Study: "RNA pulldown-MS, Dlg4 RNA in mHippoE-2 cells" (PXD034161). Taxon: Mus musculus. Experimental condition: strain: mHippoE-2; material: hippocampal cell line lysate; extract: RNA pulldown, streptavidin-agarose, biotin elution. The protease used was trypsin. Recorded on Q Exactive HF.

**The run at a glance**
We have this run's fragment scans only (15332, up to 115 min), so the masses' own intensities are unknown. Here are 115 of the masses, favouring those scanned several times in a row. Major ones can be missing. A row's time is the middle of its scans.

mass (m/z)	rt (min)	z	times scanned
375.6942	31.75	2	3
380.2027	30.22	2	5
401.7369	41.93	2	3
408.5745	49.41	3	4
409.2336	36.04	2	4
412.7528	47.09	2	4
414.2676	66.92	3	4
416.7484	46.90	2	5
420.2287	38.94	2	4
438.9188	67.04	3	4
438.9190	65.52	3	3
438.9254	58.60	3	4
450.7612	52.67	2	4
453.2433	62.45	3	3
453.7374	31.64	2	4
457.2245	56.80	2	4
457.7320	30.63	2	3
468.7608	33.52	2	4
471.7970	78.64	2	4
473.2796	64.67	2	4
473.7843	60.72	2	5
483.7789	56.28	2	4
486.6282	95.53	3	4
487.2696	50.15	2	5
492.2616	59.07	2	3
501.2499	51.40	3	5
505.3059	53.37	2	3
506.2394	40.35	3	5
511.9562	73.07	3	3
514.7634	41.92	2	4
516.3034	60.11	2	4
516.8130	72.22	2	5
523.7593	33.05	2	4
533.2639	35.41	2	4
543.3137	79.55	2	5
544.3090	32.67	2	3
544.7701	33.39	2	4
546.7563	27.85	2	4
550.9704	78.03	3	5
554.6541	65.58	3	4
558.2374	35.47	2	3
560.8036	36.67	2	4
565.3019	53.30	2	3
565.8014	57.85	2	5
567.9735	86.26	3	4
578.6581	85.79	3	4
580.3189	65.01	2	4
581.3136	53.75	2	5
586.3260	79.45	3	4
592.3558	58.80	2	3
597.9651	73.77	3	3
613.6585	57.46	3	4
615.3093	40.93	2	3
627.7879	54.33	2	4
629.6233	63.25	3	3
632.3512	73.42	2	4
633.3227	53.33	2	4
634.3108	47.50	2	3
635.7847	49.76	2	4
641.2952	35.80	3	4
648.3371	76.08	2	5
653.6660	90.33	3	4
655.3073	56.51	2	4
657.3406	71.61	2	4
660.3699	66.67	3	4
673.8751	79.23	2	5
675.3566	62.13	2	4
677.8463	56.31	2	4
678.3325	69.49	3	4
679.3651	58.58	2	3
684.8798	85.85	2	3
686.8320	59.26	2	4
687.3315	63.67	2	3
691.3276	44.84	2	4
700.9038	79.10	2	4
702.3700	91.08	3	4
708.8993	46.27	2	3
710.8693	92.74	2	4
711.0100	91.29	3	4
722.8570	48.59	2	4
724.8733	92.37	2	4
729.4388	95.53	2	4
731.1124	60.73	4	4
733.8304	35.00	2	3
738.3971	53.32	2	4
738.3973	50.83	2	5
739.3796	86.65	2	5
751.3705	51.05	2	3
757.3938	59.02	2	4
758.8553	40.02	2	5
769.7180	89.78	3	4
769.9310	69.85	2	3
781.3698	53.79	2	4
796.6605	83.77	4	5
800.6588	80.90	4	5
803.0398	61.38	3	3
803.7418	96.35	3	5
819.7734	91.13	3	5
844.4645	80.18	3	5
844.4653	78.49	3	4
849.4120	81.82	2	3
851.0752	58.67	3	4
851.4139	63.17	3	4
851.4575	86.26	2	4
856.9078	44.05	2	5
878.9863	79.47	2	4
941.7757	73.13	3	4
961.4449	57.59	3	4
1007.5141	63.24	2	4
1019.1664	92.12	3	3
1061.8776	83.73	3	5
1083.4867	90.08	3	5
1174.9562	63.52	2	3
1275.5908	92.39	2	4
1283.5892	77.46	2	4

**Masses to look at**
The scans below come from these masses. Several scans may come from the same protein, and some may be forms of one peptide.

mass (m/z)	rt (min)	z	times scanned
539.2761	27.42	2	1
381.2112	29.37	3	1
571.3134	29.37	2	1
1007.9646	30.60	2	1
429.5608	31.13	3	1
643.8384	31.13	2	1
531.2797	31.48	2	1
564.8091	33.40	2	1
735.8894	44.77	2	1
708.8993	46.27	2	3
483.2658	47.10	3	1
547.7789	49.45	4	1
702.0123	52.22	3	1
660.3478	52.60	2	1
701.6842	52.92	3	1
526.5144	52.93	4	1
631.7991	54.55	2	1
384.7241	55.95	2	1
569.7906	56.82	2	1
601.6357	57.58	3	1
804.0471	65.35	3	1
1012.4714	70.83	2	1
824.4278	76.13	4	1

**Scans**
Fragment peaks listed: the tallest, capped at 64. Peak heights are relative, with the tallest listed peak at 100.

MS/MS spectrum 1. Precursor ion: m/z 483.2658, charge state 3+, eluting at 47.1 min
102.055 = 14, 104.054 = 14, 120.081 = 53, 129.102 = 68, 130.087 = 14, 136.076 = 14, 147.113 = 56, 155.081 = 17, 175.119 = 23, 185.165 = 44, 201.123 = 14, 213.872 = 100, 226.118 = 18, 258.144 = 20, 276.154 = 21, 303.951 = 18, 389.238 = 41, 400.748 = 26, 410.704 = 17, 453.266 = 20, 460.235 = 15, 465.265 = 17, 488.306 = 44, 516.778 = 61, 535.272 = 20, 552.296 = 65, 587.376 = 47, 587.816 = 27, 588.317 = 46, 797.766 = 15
Marked peaks:
y1 147.113
y2 276.154
y3 389.238
y4 488.306
y5 587.376
y1-H2O 129.102
y1-NH3 130.087
y2-H2O 258.144
immonium E 102.055
immonium M 104.054
Sequence: KIMGGSGTEVVLEK
Confidence: fairly confident
Source protein: Leucine zipper protein 1 (Luzp1, Q8R4U7)

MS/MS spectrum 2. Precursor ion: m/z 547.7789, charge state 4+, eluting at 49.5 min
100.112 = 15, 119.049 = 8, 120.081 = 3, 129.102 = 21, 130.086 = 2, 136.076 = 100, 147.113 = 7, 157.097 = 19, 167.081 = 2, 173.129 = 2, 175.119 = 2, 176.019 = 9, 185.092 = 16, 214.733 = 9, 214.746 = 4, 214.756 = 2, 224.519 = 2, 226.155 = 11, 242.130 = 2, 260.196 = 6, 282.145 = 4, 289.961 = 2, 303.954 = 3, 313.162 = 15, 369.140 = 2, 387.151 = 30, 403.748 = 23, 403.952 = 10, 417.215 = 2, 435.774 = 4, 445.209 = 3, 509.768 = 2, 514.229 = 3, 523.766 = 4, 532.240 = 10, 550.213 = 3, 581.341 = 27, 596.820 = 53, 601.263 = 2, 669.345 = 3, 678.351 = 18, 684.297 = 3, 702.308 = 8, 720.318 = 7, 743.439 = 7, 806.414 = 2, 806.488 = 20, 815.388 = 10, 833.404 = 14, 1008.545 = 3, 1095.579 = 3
Marked peaks:
y1 147.113
y2 260.196
y5 581.341
y7 806.488
y7 2+ 403.748
y9 1008.545
y10 1095.579
y11 2+ 596.820
y12 2+ 678.351
b2 185.092
b3 282.145
b5 532.240
b7 720.318
b8 833.404
y1-H2O 129.102
y1-NH3 130.086
y12-H2O 2+ 669.345
b2-H2O 167.081
b5-H2O 514.229
b6-H2O 601.263
b7-H2O 702.308
b8-H2O 815.388
a2 157.097
int PK 226.155
int PSSD 387.151
int PPSY 445.209
immonium Y 136.076
Sequence: SPPSYSTLYPSSDPKPSHLK
Confidence: confident
Source protein: Synaptopodin (Synpo, Q8CC35)

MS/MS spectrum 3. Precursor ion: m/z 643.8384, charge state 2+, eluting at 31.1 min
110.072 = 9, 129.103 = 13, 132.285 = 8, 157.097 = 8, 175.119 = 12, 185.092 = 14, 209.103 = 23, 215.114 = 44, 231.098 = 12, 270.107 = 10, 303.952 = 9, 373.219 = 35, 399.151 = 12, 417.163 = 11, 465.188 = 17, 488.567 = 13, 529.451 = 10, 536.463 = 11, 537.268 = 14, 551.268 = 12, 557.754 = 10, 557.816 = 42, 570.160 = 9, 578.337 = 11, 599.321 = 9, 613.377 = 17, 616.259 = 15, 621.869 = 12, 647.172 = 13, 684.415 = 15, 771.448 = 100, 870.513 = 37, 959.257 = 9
Marked peaks:
y6 613.377
y7 684.415
y8 771.448
y9 870.513
b4 417.163
y1-H2O 129.103
y12-H2O 2+ 599.321
b3-H2O 270.107
b4-H2O 399.151
Sequence: ADTEVSAAAARPK
Confidence: fairly confident
Source protein: Melanoma-associated antigen D1 (Maged1, Q9QYH6)

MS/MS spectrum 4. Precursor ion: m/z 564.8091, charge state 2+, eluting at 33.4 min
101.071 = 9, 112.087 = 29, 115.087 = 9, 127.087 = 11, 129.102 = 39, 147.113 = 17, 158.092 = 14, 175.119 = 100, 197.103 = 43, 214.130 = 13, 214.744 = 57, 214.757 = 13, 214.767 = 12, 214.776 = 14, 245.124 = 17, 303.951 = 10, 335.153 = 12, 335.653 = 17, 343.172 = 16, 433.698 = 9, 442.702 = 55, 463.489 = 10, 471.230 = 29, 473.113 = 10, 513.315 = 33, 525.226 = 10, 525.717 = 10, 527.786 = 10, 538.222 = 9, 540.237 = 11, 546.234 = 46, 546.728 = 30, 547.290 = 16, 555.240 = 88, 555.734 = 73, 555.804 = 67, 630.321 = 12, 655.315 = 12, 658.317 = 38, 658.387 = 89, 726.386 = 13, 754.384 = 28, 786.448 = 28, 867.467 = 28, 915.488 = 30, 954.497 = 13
Marked peaks:
y1 175.119
y6 658.387
y7 786.448
y8 915.488
b2 214.130
b3 343.172
b4 471.230
b6 655.315
b7 754.384
b8 867.467
b9 954.497
y1-NH3 158.092
y2-NH3 245.124
y9-NH3 2+ 527.786
b2-NH3 197.103
a7 726.386
p-H2O 2+ 555.804
immonium Q 101.071
immonium R-NH3 112.087
Sequence: GREQPSVLSR
Confidence: confident
Source protein: Leucine zipper protein 1 (Luzp1, Q8R4U7)

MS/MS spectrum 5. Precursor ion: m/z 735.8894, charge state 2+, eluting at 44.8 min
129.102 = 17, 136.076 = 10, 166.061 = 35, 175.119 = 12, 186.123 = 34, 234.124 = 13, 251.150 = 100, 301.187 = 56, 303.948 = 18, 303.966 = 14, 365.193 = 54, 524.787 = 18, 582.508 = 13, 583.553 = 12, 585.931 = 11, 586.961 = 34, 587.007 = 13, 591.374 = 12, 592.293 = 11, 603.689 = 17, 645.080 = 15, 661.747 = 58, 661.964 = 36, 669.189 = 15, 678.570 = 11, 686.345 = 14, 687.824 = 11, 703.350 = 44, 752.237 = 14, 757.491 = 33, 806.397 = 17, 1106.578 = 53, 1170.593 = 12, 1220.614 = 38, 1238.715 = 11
Marked peaks:
y3 301.187
y10 1106.578
y11 1220.614
b2 251.150
b3 365.193
b10 1170.593
y1-H2O 129.102
y2-H2O 186.123
Sequence: IHNPLEHSELPGK
Confidence: fairly confident
Source protein: Leucine zipper protein 1 (Luzp1, Q8R4U7)

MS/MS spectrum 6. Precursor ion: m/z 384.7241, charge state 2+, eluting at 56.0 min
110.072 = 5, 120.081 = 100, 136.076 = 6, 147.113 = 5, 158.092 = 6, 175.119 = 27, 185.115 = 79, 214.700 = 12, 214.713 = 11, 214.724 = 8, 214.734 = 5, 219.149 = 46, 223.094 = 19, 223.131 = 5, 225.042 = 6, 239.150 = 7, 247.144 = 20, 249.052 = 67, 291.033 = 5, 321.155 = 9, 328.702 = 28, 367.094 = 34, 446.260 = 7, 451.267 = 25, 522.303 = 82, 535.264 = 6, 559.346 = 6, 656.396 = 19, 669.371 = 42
Marked peaks: none
Sequence: no peptide assigned

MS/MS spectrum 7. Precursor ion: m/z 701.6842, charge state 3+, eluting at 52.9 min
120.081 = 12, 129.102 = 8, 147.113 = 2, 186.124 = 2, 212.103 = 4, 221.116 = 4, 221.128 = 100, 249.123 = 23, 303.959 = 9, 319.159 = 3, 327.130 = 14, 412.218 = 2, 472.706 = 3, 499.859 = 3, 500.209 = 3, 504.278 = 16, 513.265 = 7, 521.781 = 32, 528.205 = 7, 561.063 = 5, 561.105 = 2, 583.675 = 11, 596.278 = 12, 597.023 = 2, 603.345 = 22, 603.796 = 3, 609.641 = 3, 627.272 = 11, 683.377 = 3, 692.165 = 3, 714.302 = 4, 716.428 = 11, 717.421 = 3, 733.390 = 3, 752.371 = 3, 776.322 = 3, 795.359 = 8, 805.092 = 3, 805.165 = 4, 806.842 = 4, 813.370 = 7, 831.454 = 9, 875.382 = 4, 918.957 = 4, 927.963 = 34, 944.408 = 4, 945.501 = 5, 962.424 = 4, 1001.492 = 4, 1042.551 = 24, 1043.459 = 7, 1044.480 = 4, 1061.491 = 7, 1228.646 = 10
Marked peaks:
y1 147.113
y3 319.159
y5 504.278
y6 603.345
y7 716.428
y8 831.454
y9 945.501
y10 1042.551
y10 2+ 521.781
y12 1228.646
y18 2+ 927.963
y19 2+ 1001.492
b2 249.123
b7 776.322
b8 875.382
b9 962.424
b10 1061.491
y1-H2O 129.102
y10-NH3 2+ 513.265
y18-H2O 2+ 918.957
b9-H2O 944.408
b9-H2O 2+ 472.706
b10-H2O 1043.459
a2 221.128
int GK 186.124
int PN 212.103
int PND 327.130
immonium F 120.081
Sequence: TFSDSTHVSVPNDIVGKGDK
Confidence: confident
Source protein: Leucine zipper protein 1 (Luzp1, Q8R4U7)

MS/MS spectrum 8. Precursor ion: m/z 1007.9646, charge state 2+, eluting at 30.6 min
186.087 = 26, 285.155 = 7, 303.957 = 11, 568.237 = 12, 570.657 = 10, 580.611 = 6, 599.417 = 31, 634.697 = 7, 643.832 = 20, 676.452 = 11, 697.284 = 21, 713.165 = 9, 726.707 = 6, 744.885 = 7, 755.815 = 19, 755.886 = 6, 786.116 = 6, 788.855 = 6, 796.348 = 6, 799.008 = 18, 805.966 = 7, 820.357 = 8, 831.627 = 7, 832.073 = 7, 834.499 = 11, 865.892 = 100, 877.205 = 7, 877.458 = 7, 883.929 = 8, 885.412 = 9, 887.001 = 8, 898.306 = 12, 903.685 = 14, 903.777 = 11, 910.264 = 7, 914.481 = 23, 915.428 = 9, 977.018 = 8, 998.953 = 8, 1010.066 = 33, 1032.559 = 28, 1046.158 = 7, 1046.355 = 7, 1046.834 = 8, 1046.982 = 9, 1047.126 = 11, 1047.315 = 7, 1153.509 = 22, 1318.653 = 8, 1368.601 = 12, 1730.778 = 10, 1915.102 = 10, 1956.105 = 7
Marked peaks:
y5 568.237
y6 697.284
y7 796.348
y11 1153.509
y13 1368.601
y15 2+ 788.855
y17 1730.778
y17 2+ 865.892
y18 2+ 915.428
b2 186.087
b3 285.155
b14 1318.653
p-H2O 2+ 998.953
Sequence: GQVPGHASQGTQAVESSC(+57.02)SK
Confidence: fairly confident
Source protein: Leucine zipper protein 1 (Luzp1, Q8R4U7)

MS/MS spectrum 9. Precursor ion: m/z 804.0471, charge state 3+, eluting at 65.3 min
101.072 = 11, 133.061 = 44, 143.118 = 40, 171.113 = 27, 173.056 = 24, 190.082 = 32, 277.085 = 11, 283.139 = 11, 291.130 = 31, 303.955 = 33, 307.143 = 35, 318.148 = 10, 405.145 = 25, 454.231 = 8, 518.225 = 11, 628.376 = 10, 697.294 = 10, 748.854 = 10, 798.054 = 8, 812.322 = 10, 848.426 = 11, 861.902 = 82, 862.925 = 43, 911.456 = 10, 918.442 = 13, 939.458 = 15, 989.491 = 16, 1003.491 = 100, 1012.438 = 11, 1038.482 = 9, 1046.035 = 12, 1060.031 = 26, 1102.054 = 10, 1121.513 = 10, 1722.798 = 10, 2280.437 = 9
Marked peaks:
y2 307.143
y5 697.294
y6 812.322
y8 1012.438
y12 2+ 748.854
y14 1722.798
y14 2+ 861.902
y15 2+ 918.442
b2 171.113
b3 318.148
y3-NH3 405.145
y17-NH3 2+ 1038.482
a2 143.118
int PEIN 454.231
int M(+15.99)EQI 518.225
immonium Q 101.072
Sequence: AVM(+15.99)EQIPEINKESLDQFDC(+57.02)K
Confidence: fairly confident
Source protein: Exportin-5 (Xpo5, Q924C1)

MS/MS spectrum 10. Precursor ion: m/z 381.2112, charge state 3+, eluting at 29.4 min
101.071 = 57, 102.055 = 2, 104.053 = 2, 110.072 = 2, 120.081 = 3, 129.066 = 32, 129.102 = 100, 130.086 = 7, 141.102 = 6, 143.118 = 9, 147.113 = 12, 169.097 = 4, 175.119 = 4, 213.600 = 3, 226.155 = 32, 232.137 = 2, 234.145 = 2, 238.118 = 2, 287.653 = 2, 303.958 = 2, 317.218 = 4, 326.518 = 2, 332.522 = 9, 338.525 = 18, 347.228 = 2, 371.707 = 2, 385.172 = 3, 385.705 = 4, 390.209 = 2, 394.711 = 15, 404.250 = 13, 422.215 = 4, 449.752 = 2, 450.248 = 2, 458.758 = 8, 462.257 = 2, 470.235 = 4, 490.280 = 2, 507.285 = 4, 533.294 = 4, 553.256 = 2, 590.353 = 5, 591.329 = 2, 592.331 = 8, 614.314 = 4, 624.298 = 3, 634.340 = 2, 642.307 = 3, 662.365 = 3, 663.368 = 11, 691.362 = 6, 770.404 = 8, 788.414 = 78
Marked peaks:
y1 147.113
y3 317.218
y4 404.250
y5 533.294
y6 634.340
y7 691.362
y8 788.414
y8 2+ 394.711
y9 2+ 458.758
y10 2+ 507.285
y10 3+ 338.525
b2 129.066
y1-H2O 129.102
y1-NH3 130.086
y8-H2O 770.404
y8-H2O 2+ 385.705
y9-H2O 2+ 449.752
y9-NH3 2+ 450.248
b4-NH3 2+ 169.097
b6-H2O 490.280
b7-H2O 591.329
a2 101.071
int PK 226.155
int PGTE 385.172
immonium E 102.055
Sequence: GAPKPGTESGLK
Confidence: confident
Source protein: Leucine zipper protein 1 (Luzp1, Q8R4U7)

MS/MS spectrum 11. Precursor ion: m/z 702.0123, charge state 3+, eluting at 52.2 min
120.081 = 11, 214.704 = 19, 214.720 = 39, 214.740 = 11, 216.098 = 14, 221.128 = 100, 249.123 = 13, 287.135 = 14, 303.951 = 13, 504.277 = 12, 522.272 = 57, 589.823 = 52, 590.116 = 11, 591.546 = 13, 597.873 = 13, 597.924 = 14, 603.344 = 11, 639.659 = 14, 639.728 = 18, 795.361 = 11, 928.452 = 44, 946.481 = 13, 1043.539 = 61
Relative to scan 7, this peptide measures about 0.98 Da heavier. Shared peaks include scan 7's b2, y5 and y6. Shifted by that mass, divided by the ion's charge: scan 7's y9 to 946.481, y10 to 1043.539, y10 2+ to 522.272, y18 2+ to 928.452.
Marked peaks:
y5 504.277
y6 603.344
y9 946.481
y10 1043.539
y10 2+ 522.272
y18 2+ 928.452
b2 249.123
a2 221.128
immonium F 120.081
Sequence: TFSDSTHVSVPN(+0.98)DIVGKGDK
Confidence: fairly confident
Source protein: Leucine zipper protein 1 (Luzp1, Q8R4U7)

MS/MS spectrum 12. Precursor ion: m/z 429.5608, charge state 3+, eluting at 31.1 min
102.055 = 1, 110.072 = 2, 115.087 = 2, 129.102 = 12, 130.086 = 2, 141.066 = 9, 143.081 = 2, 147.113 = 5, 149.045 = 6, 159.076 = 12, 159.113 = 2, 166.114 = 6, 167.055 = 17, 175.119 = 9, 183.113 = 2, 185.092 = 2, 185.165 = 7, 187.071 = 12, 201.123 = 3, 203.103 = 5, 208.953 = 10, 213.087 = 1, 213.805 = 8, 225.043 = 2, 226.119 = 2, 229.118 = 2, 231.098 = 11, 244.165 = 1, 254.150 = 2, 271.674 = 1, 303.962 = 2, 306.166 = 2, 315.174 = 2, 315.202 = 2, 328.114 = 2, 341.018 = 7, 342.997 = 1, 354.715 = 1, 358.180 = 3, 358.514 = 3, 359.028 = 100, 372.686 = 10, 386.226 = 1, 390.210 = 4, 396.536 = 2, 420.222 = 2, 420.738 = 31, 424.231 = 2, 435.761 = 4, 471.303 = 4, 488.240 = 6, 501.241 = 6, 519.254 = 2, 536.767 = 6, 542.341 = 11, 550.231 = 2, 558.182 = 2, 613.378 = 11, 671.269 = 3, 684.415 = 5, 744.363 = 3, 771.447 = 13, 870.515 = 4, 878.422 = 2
The same neutral mass as scan 3, at another charge and at about the same time. Recurring here: scan 3's y6, y7, y8 and y9.
Marked peaks:
y1 147.113
y2 244.165
y4 471.303
y5 542.341
y5 2+ 271.674
y6 613.378
y7 684.415
y8 771.447
y8 2+ 386.226
y9 870.515
y9 2+ 435.761
b2 187.071
y1-H2O 129.102
y1-NH3 130.086
a2 159.076
immonium E 102.055
Sequence: ADTEVSAAAARPK
Confidence: confident
Source protein: Melanoma-associated antigen D1 (Maged1, Q9QYH6)

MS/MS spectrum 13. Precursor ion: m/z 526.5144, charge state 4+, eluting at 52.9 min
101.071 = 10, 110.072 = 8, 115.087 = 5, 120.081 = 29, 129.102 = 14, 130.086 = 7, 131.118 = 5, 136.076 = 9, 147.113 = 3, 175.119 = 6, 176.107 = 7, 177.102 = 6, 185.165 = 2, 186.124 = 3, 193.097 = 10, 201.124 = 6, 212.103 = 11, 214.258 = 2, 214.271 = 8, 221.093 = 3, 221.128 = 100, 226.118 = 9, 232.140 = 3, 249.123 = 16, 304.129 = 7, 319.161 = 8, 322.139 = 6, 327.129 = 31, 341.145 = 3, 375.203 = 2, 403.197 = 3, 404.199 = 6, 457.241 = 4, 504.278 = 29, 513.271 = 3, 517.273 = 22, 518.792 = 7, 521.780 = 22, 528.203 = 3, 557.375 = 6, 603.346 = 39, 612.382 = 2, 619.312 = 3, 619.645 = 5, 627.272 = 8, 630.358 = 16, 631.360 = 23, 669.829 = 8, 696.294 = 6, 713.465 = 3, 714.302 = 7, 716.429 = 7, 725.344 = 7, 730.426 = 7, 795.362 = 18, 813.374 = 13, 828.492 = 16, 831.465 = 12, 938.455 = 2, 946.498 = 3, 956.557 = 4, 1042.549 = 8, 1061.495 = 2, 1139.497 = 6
Same neutral mass as scan 7, in a different charge state and at about the same time. Shared peaks include that scan's b10, y1, y3, y5, y6, y7, y10 and y10 2+.
Marked peaks:
y1 147.113
y3 319.161
y5 504.278
y6 603.346
y7 716.429
y10 1042.549
y10 2+ 521.780
b2 249.123
b10 1061.495
y1-H2O 129.102
y1-NH3 130.086
y10-NH3 2+ 513.271
a2 221.128
int GK 186.124
int PN 212.103
int PND 327.129
immonium H 110.072
immonium F 120.081
Sequence: TFSDSTHVSVPNDIVGKGDK
Confidence: fairly confident
Source protein: Leucine zipper protein 1 (Luzp1, Q8R4U7)

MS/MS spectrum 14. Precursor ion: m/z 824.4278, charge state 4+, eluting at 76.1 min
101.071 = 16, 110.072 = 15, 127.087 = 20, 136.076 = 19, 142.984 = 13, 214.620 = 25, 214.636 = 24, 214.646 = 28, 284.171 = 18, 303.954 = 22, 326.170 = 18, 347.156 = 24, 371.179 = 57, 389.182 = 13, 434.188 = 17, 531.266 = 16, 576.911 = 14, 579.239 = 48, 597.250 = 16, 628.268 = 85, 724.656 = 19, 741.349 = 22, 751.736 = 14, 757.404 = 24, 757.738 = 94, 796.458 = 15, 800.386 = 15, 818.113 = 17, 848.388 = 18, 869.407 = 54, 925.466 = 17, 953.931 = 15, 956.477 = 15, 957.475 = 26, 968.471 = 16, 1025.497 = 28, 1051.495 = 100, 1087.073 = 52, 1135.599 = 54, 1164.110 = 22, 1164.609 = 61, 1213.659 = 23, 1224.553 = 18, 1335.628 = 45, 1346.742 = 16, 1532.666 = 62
Marked peaks:
y2 284.171
y12 1346.742
y20 2+ 1087.073
y21 2+ 1135.599
y21 3+ 757.404
y22 2+ 1164.110
b6 628.268
b7 741.349
b7 2+ 371.179
b8 869.407
b9 968.471
b10 1025.497
immonium Q 101.071
immonium H 110.072
Sequence: HTSTSNIQVGPPELTAISN(+0.98)HVSSPLELSIHK
Confidence: leaning
Source protein: Leucine zipper protein 1 (Luzp1, Q8R4U7), if the peptide is right

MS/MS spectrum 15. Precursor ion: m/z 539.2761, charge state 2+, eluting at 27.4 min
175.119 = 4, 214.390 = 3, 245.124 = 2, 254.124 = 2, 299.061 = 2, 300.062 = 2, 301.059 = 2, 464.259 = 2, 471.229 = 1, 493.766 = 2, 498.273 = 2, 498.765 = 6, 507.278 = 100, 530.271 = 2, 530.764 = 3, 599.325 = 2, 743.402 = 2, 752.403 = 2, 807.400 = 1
Marked peaks:
y1 175.119
y7 807.400
b4 471.229
y2-NH3 245.124
y7-CH4SO 743.402
b2-NH3 254.124
b7-CH4SO 752.403
p-CH4SO 2+ 507.278
p-H2O 2+ 530.271
p-NH3 2+ 530.764
Sequence: NRAEM(+15.99)VVSR
Confidence: fairly confident
Source protein: Leucine zipper protein 1 (Luzp1, Q8R4U7)

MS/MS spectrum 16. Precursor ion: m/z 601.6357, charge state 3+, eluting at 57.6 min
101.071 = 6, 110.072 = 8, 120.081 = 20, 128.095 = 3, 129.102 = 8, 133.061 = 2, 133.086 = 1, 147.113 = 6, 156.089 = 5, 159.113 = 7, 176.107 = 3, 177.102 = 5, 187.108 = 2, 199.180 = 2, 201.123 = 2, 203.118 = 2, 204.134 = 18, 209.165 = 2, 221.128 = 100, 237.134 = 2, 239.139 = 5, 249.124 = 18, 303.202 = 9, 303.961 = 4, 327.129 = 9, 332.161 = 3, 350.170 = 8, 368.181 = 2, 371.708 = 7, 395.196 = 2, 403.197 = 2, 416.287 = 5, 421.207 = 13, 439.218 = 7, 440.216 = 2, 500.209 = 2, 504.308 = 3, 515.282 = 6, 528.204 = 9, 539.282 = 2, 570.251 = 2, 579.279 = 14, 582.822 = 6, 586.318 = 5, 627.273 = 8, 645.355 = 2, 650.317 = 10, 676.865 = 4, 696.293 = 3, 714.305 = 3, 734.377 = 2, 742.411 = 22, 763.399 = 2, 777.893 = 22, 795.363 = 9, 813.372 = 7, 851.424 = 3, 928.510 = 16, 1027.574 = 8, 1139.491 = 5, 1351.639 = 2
Relative to scan 13, this peptide measures about 300.14 Da lighter. The peaks in common include that scan's b2 and y1. Moved by the same mass, divided by the ion's charge: scan 13's y5 to 204.134 (y2 here), y6 to 303.202 (y3 here), y7 to 416.287 (y4 here), y10 to 742.411 (y7 here), y10 2+ to 371.708 (y7 2+ here).
Marked peaks:
y1 147.113
y2 204.134
y3 303.202
y4 416.287
y6 645.355
y7 742.411
y7 2+ 371.708
y9 928.510
y10 1027.574
y11 2+ 582.822
y13 2+ 676.865
y14 2+ 734.377
y15 2+ 777.893
y16 2+ 851.424
b2 249.124
y1-H2O 129.102
y2-NH3 187.108
a2 221.128
int HV 237.134
int PND 327.129
int PNDI 440.216
int PNDIV 539.282
immonium H 110.072
immonium F 120.081
Sequence: TFSDSTHVSVPNDIVGK
Confidence: confident
Source protein: Leucine zipper protein 1 (Luzp1, Q8R4U7)

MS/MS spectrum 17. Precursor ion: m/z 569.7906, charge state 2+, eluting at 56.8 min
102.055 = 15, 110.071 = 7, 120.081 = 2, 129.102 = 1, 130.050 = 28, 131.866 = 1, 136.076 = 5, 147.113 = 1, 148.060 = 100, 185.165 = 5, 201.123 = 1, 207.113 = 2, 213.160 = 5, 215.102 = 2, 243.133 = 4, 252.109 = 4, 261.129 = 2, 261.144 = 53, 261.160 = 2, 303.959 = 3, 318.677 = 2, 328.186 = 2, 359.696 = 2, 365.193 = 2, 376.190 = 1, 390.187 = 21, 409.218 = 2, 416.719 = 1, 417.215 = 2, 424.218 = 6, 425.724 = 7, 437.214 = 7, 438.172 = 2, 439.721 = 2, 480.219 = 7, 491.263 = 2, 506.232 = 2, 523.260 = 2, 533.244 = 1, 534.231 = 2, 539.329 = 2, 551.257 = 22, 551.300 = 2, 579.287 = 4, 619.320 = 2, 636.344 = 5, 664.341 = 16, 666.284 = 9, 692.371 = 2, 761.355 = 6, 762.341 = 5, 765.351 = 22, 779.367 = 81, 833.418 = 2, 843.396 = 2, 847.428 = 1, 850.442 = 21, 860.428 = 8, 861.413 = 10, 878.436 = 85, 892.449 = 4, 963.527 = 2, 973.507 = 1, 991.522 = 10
Marked peaks: none
Sequence: no reliable match

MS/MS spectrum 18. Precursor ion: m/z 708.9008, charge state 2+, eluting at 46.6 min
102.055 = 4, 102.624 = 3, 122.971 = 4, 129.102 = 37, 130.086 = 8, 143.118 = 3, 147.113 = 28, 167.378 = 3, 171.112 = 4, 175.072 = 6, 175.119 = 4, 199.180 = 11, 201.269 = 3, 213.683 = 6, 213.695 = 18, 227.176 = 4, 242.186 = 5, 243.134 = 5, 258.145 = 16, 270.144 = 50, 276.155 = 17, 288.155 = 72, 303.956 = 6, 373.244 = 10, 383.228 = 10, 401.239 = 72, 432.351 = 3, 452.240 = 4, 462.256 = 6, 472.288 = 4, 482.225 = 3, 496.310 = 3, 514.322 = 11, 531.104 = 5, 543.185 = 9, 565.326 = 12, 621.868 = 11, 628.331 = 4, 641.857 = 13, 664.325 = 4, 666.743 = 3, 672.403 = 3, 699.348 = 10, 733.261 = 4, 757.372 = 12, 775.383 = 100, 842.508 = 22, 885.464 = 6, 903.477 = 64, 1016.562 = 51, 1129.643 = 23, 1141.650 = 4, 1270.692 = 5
Marked peaks:
y1 147.113
y2 276.155
y4 462.256
y7 775.383
y8 903.477
y8 2+ 452.240
y9 1016.562
y10 1129.643
y10 2+ 565.326
y11 2+ 621.868
b2 175.072
b3 288.155
b4 401.239
b5 514.322
b11 1141.650
b12 1270.692
y1-H2O 129.102
y1-NH3 130.086
y2-H2O 258.145
y7-H2O 757.372
y8-H2O 885.464
b3-H2O 270.144
b4-H2O 383.228
b5-H2O 496.310
a4 373.244
int IL-CO 199.180
int IL 227.176
int IK 242.186
immonium E 102.055
Sequence: SSILIKPSESVEK
Confidence: confident
Source protein: Leucine zipper protein 1 (Luzp1, Q8R4U7)

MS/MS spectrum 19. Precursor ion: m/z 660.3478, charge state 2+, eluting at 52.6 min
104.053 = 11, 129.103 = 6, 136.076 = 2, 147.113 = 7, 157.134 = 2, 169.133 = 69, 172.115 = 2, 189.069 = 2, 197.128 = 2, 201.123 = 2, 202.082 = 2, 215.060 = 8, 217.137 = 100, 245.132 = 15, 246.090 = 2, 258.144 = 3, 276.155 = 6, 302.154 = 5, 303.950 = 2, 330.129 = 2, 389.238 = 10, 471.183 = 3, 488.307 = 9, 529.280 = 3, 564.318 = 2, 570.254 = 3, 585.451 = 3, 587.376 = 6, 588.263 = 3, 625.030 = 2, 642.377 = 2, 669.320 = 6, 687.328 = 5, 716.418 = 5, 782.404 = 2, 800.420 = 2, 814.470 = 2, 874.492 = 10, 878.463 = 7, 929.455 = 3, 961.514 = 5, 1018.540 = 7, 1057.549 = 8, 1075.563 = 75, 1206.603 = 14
Against scan 1, this peptide measures about 128.09 Da lighter. Recurring here: that scan's y1, y2, y3, y4 and y5.
Marked peaks:
y1 147.113
y2 276.155
y3 389.238
y4 488.307
y5 587.376
y6 716.418
y8 874.492
y9 961.514
y10 1018.540
y11 1075.563
y12 1206.603
b2 245.132
b3 302.154
y1-H2O 129.103
y2-H2O 258.144
y11-H2O 1057.549
y11-H2O 2+ 529.280
a2 217.137
int MG 189.069
int GGS 202.082
int MGG 246.090
immonium M 104.053
Sequence: IMGGSGTEVVLEK
Confidence: confident
Source protein: Leucine zipper protein 1 (Luzp1, Q8R4U7)

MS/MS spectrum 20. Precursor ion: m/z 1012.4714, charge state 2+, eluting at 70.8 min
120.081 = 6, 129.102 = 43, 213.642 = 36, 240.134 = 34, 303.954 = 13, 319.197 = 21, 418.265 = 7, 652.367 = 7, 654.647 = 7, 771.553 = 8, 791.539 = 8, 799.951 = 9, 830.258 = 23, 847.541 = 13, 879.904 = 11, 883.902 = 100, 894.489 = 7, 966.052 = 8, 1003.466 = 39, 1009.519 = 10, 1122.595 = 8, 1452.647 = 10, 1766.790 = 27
Marked peaks:
y3 319.197
y4 418.265
y6 652.367
y8 894.489
y9 1009.519
y10 1122.595
y16 1766.790
y16 2+ 883.902
y1-H2O 129.102
b2-H2O 240.134
p-H2O 2+ 1003.466
immonium F 120.081
Sequence: EKPDSDDDLDIESFVTAK
Confidence: fairly confident
Source protein: Leucine zipper protein 1 (Luzp1, Q8R4U7)

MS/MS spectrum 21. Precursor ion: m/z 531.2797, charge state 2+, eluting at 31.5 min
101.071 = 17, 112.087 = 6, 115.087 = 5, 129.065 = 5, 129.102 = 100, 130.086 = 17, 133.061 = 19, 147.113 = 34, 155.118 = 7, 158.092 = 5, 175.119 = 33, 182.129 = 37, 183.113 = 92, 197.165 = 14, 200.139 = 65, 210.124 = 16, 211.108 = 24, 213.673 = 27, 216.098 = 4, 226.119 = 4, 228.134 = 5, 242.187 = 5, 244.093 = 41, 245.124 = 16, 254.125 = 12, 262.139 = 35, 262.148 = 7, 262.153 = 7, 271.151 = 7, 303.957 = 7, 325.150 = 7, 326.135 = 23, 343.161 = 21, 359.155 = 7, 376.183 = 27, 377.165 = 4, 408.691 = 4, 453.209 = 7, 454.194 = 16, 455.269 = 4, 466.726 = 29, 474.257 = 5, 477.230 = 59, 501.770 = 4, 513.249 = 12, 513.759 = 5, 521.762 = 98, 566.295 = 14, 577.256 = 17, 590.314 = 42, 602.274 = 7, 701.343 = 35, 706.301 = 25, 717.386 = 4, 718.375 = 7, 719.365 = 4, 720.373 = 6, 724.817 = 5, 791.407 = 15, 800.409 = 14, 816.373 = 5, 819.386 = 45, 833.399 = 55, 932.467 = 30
Marked peaks:
y1 175.119
y2 262.153
y6 720.373
y7 791.407
y8 2+ 474.257
b2 271.151
b5 602.274
b6 701.343
b7 800.409
y1-NH3 158.092
y2-NH3 245.124
b2-NH3 254.125
immonium R-NH3 112.087
Sequence: NRAEMVVSR
Confidence: fairly confident
Source protein: Leucine zipper protein 1 (Luzp1, Q8R4U7)
Probable second peptide in the scan: QVDQLTNDK (2+), giving y1 147.113, b2 228.134, y2 262.139, b3 343.161, y3 376.183, y4 477.230, y5 590.314, y6 718.375, y7 833.399, y8 932.467

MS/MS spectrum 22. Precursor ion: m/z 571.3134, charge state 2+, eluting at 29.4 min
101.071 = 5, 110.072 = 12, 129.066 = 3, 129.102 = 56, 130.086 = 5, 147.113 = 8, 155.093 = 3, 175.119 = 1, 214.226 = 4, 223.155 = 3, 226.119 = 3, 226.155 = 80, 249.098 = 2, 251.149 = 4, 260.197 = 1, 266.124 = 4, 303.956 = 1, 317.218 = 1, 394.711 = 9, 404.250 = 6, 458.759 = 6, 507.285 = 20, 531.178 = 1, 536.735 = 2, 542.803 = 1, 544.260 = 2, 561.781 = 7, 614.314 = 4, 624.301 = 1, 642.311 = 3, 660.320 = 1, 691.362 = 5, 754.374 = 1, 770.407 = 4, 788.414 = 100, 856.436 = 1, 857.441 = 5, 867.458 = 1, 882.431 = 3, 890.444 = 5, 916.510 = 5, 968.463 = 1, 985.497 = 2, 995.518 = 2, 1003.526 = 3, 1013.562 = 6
The same neutral mass as scan 10, at another charge and at about the same time. Recurring here: that scan's y1, y3, y4, y7, y8, y8 2+, y9 2+ and y10 2+.
Marked peaks:
y1 147.113
y2 260.197
y3 317.218
y4 404.250
y7 691.362
y8 788.414
y8 2+ 394.711
y9 916.510
y9 2+ 458.759
y10 1013.562
y10 2+ 507.285
y11 2+ 542.803
b2 129.066
b3 226.119
b10 882.431
b11 995.518
y1-H2O 129.102
y1-NH3 130.086
y8-H2O 770.407
a2 101.071
int PK 226.155
Sequence: GAPKPGTESGLK
Confidence: confident
Source protein: Leucine zipper protein 1 (Luzp1, Q8R4U7)

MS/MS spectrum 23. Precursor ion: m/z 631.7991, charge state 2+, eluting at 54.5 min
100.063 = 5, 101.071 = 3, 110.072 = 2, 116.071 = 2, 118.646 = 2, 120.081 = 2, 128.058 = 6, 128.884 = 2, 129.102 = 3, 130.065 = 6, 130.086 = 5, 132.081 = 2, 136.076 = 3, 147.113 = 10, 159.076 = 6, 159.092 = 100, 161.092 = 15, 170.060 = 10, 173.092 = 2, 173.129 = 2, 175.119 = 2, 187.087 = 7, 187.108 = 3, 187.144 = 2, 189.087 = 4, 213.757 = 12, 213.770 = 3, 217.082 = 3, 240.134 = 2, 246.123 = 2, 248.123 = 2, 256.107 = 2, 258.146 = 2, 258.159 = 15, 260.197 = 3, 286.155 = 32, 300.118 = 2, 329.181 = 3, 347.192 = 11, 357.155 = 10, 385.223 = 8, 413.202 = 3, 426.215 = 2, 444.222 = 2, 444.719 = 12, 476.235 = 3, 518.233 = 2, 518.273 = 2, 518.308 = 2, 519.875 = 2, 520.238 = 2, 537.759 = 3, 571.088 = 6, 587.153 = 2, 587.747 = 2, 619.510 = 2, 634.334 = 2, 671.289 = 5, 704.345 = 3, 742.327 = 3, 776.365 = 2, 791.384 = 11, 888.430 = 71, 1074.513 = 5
Marked peaks:
y1 147.113
y3 347.192
y4 476.235
y6 704.345
y7 791.384
y8 888.430
y8 2+ 444.719
y9 1074.513
y9 2+ 537.759
b2 189.087
y1-H2O 129.102
y1-NH3 130.086
y3-H2O 329.181
y5-H2O 2+ 286.155
b3-H2O 357.155
a2 161.092
int PSD 300.118
int PSDL 413.202
int PSDLEE 671.289
immonium W 159.092
Sequence: TSWPSDLEEAK
Confidence: confident
Source protein: Exportin-5 (Xpo5, Q924C1)

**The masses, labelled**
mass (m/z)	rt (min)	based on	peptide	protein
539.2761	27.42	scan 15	NRAEM(+15.99)VVSR	Luzp1
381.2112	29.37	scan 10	GAPKPGTESGLK	Luzp1
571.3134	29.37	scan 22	GAPKPGTESGLK	Luzp1
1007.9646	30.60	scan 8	GQVPGHASQGTQAVESSC(+57.02)SK	Luzp1
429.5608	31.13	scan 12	ADTEVSAAAARPK	Maged1
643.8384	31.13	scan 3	ADTEVSAAAARPK	Maged1
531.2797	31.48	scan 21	NRAEMVVSR	Luzp1
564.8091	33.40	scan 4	GREQPSVLSR	Luzp1
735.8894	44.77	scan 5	IHNPLEHSELPGK	Luzp1
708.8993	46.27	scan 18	SSILIKPSESVEK	Luzp1
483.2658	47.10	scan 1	KIMGGSGTEVVLEK	Luzp1
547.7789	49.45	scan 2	SPPSYSTLYPSSDPKPSHLK	Synpo
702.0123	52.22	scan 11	TFSDSTHVSVPN(+0.98)DIVGKGDK	Luzp1
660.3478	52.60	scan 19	IMGGSGTEVVLEK	Luzp1
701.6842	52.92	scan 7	TFSDSTHVSVPNDIVGKGDK	Luzp1
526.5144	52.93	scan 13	TFSDSTHVSVPNDIVGKGDK	Luzp1
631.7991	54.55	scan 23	TSWPSDLEEAK	Xpo5
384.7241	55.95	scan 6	no label	-
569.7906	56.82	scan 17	no label	-
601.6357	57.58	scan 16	TFSDSTHVSVPNDIVGK	Luzp1
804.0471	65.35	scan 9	AVM(+15.99)EQIPEINKESLDQFDC(+57.02)K	Xpo5
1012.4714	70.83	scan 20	EKPDSDDDLDIESFVTAK	Luzp1
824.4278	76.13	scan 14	HTSTSNIQVGPPELTAISN(+0.98)HVSSPLELSIHK (uncertain)	Luzp1, if the peptide is right

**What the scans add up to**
- Scans 1, 4, 5, 7, 8, 10, 11, 13, 15, 16, 18, 19, 20, 21 and 22: 11 peptides of Leucine zipper protein 1 (Luzp1, Q8R4U7). These scans cover residues 468-477, 491-502, 511-530, 544-563, 656-673, 768-781, 869-890 and 1031-1043 of its 1068 residues. Scan 14 may belong here too.
- Scans 9 and 23: 2 peptides of Exportin-5 (Xpo5, Q924C1). These scans cover residues 735-745 and 1113-1132 of its 1204 residues.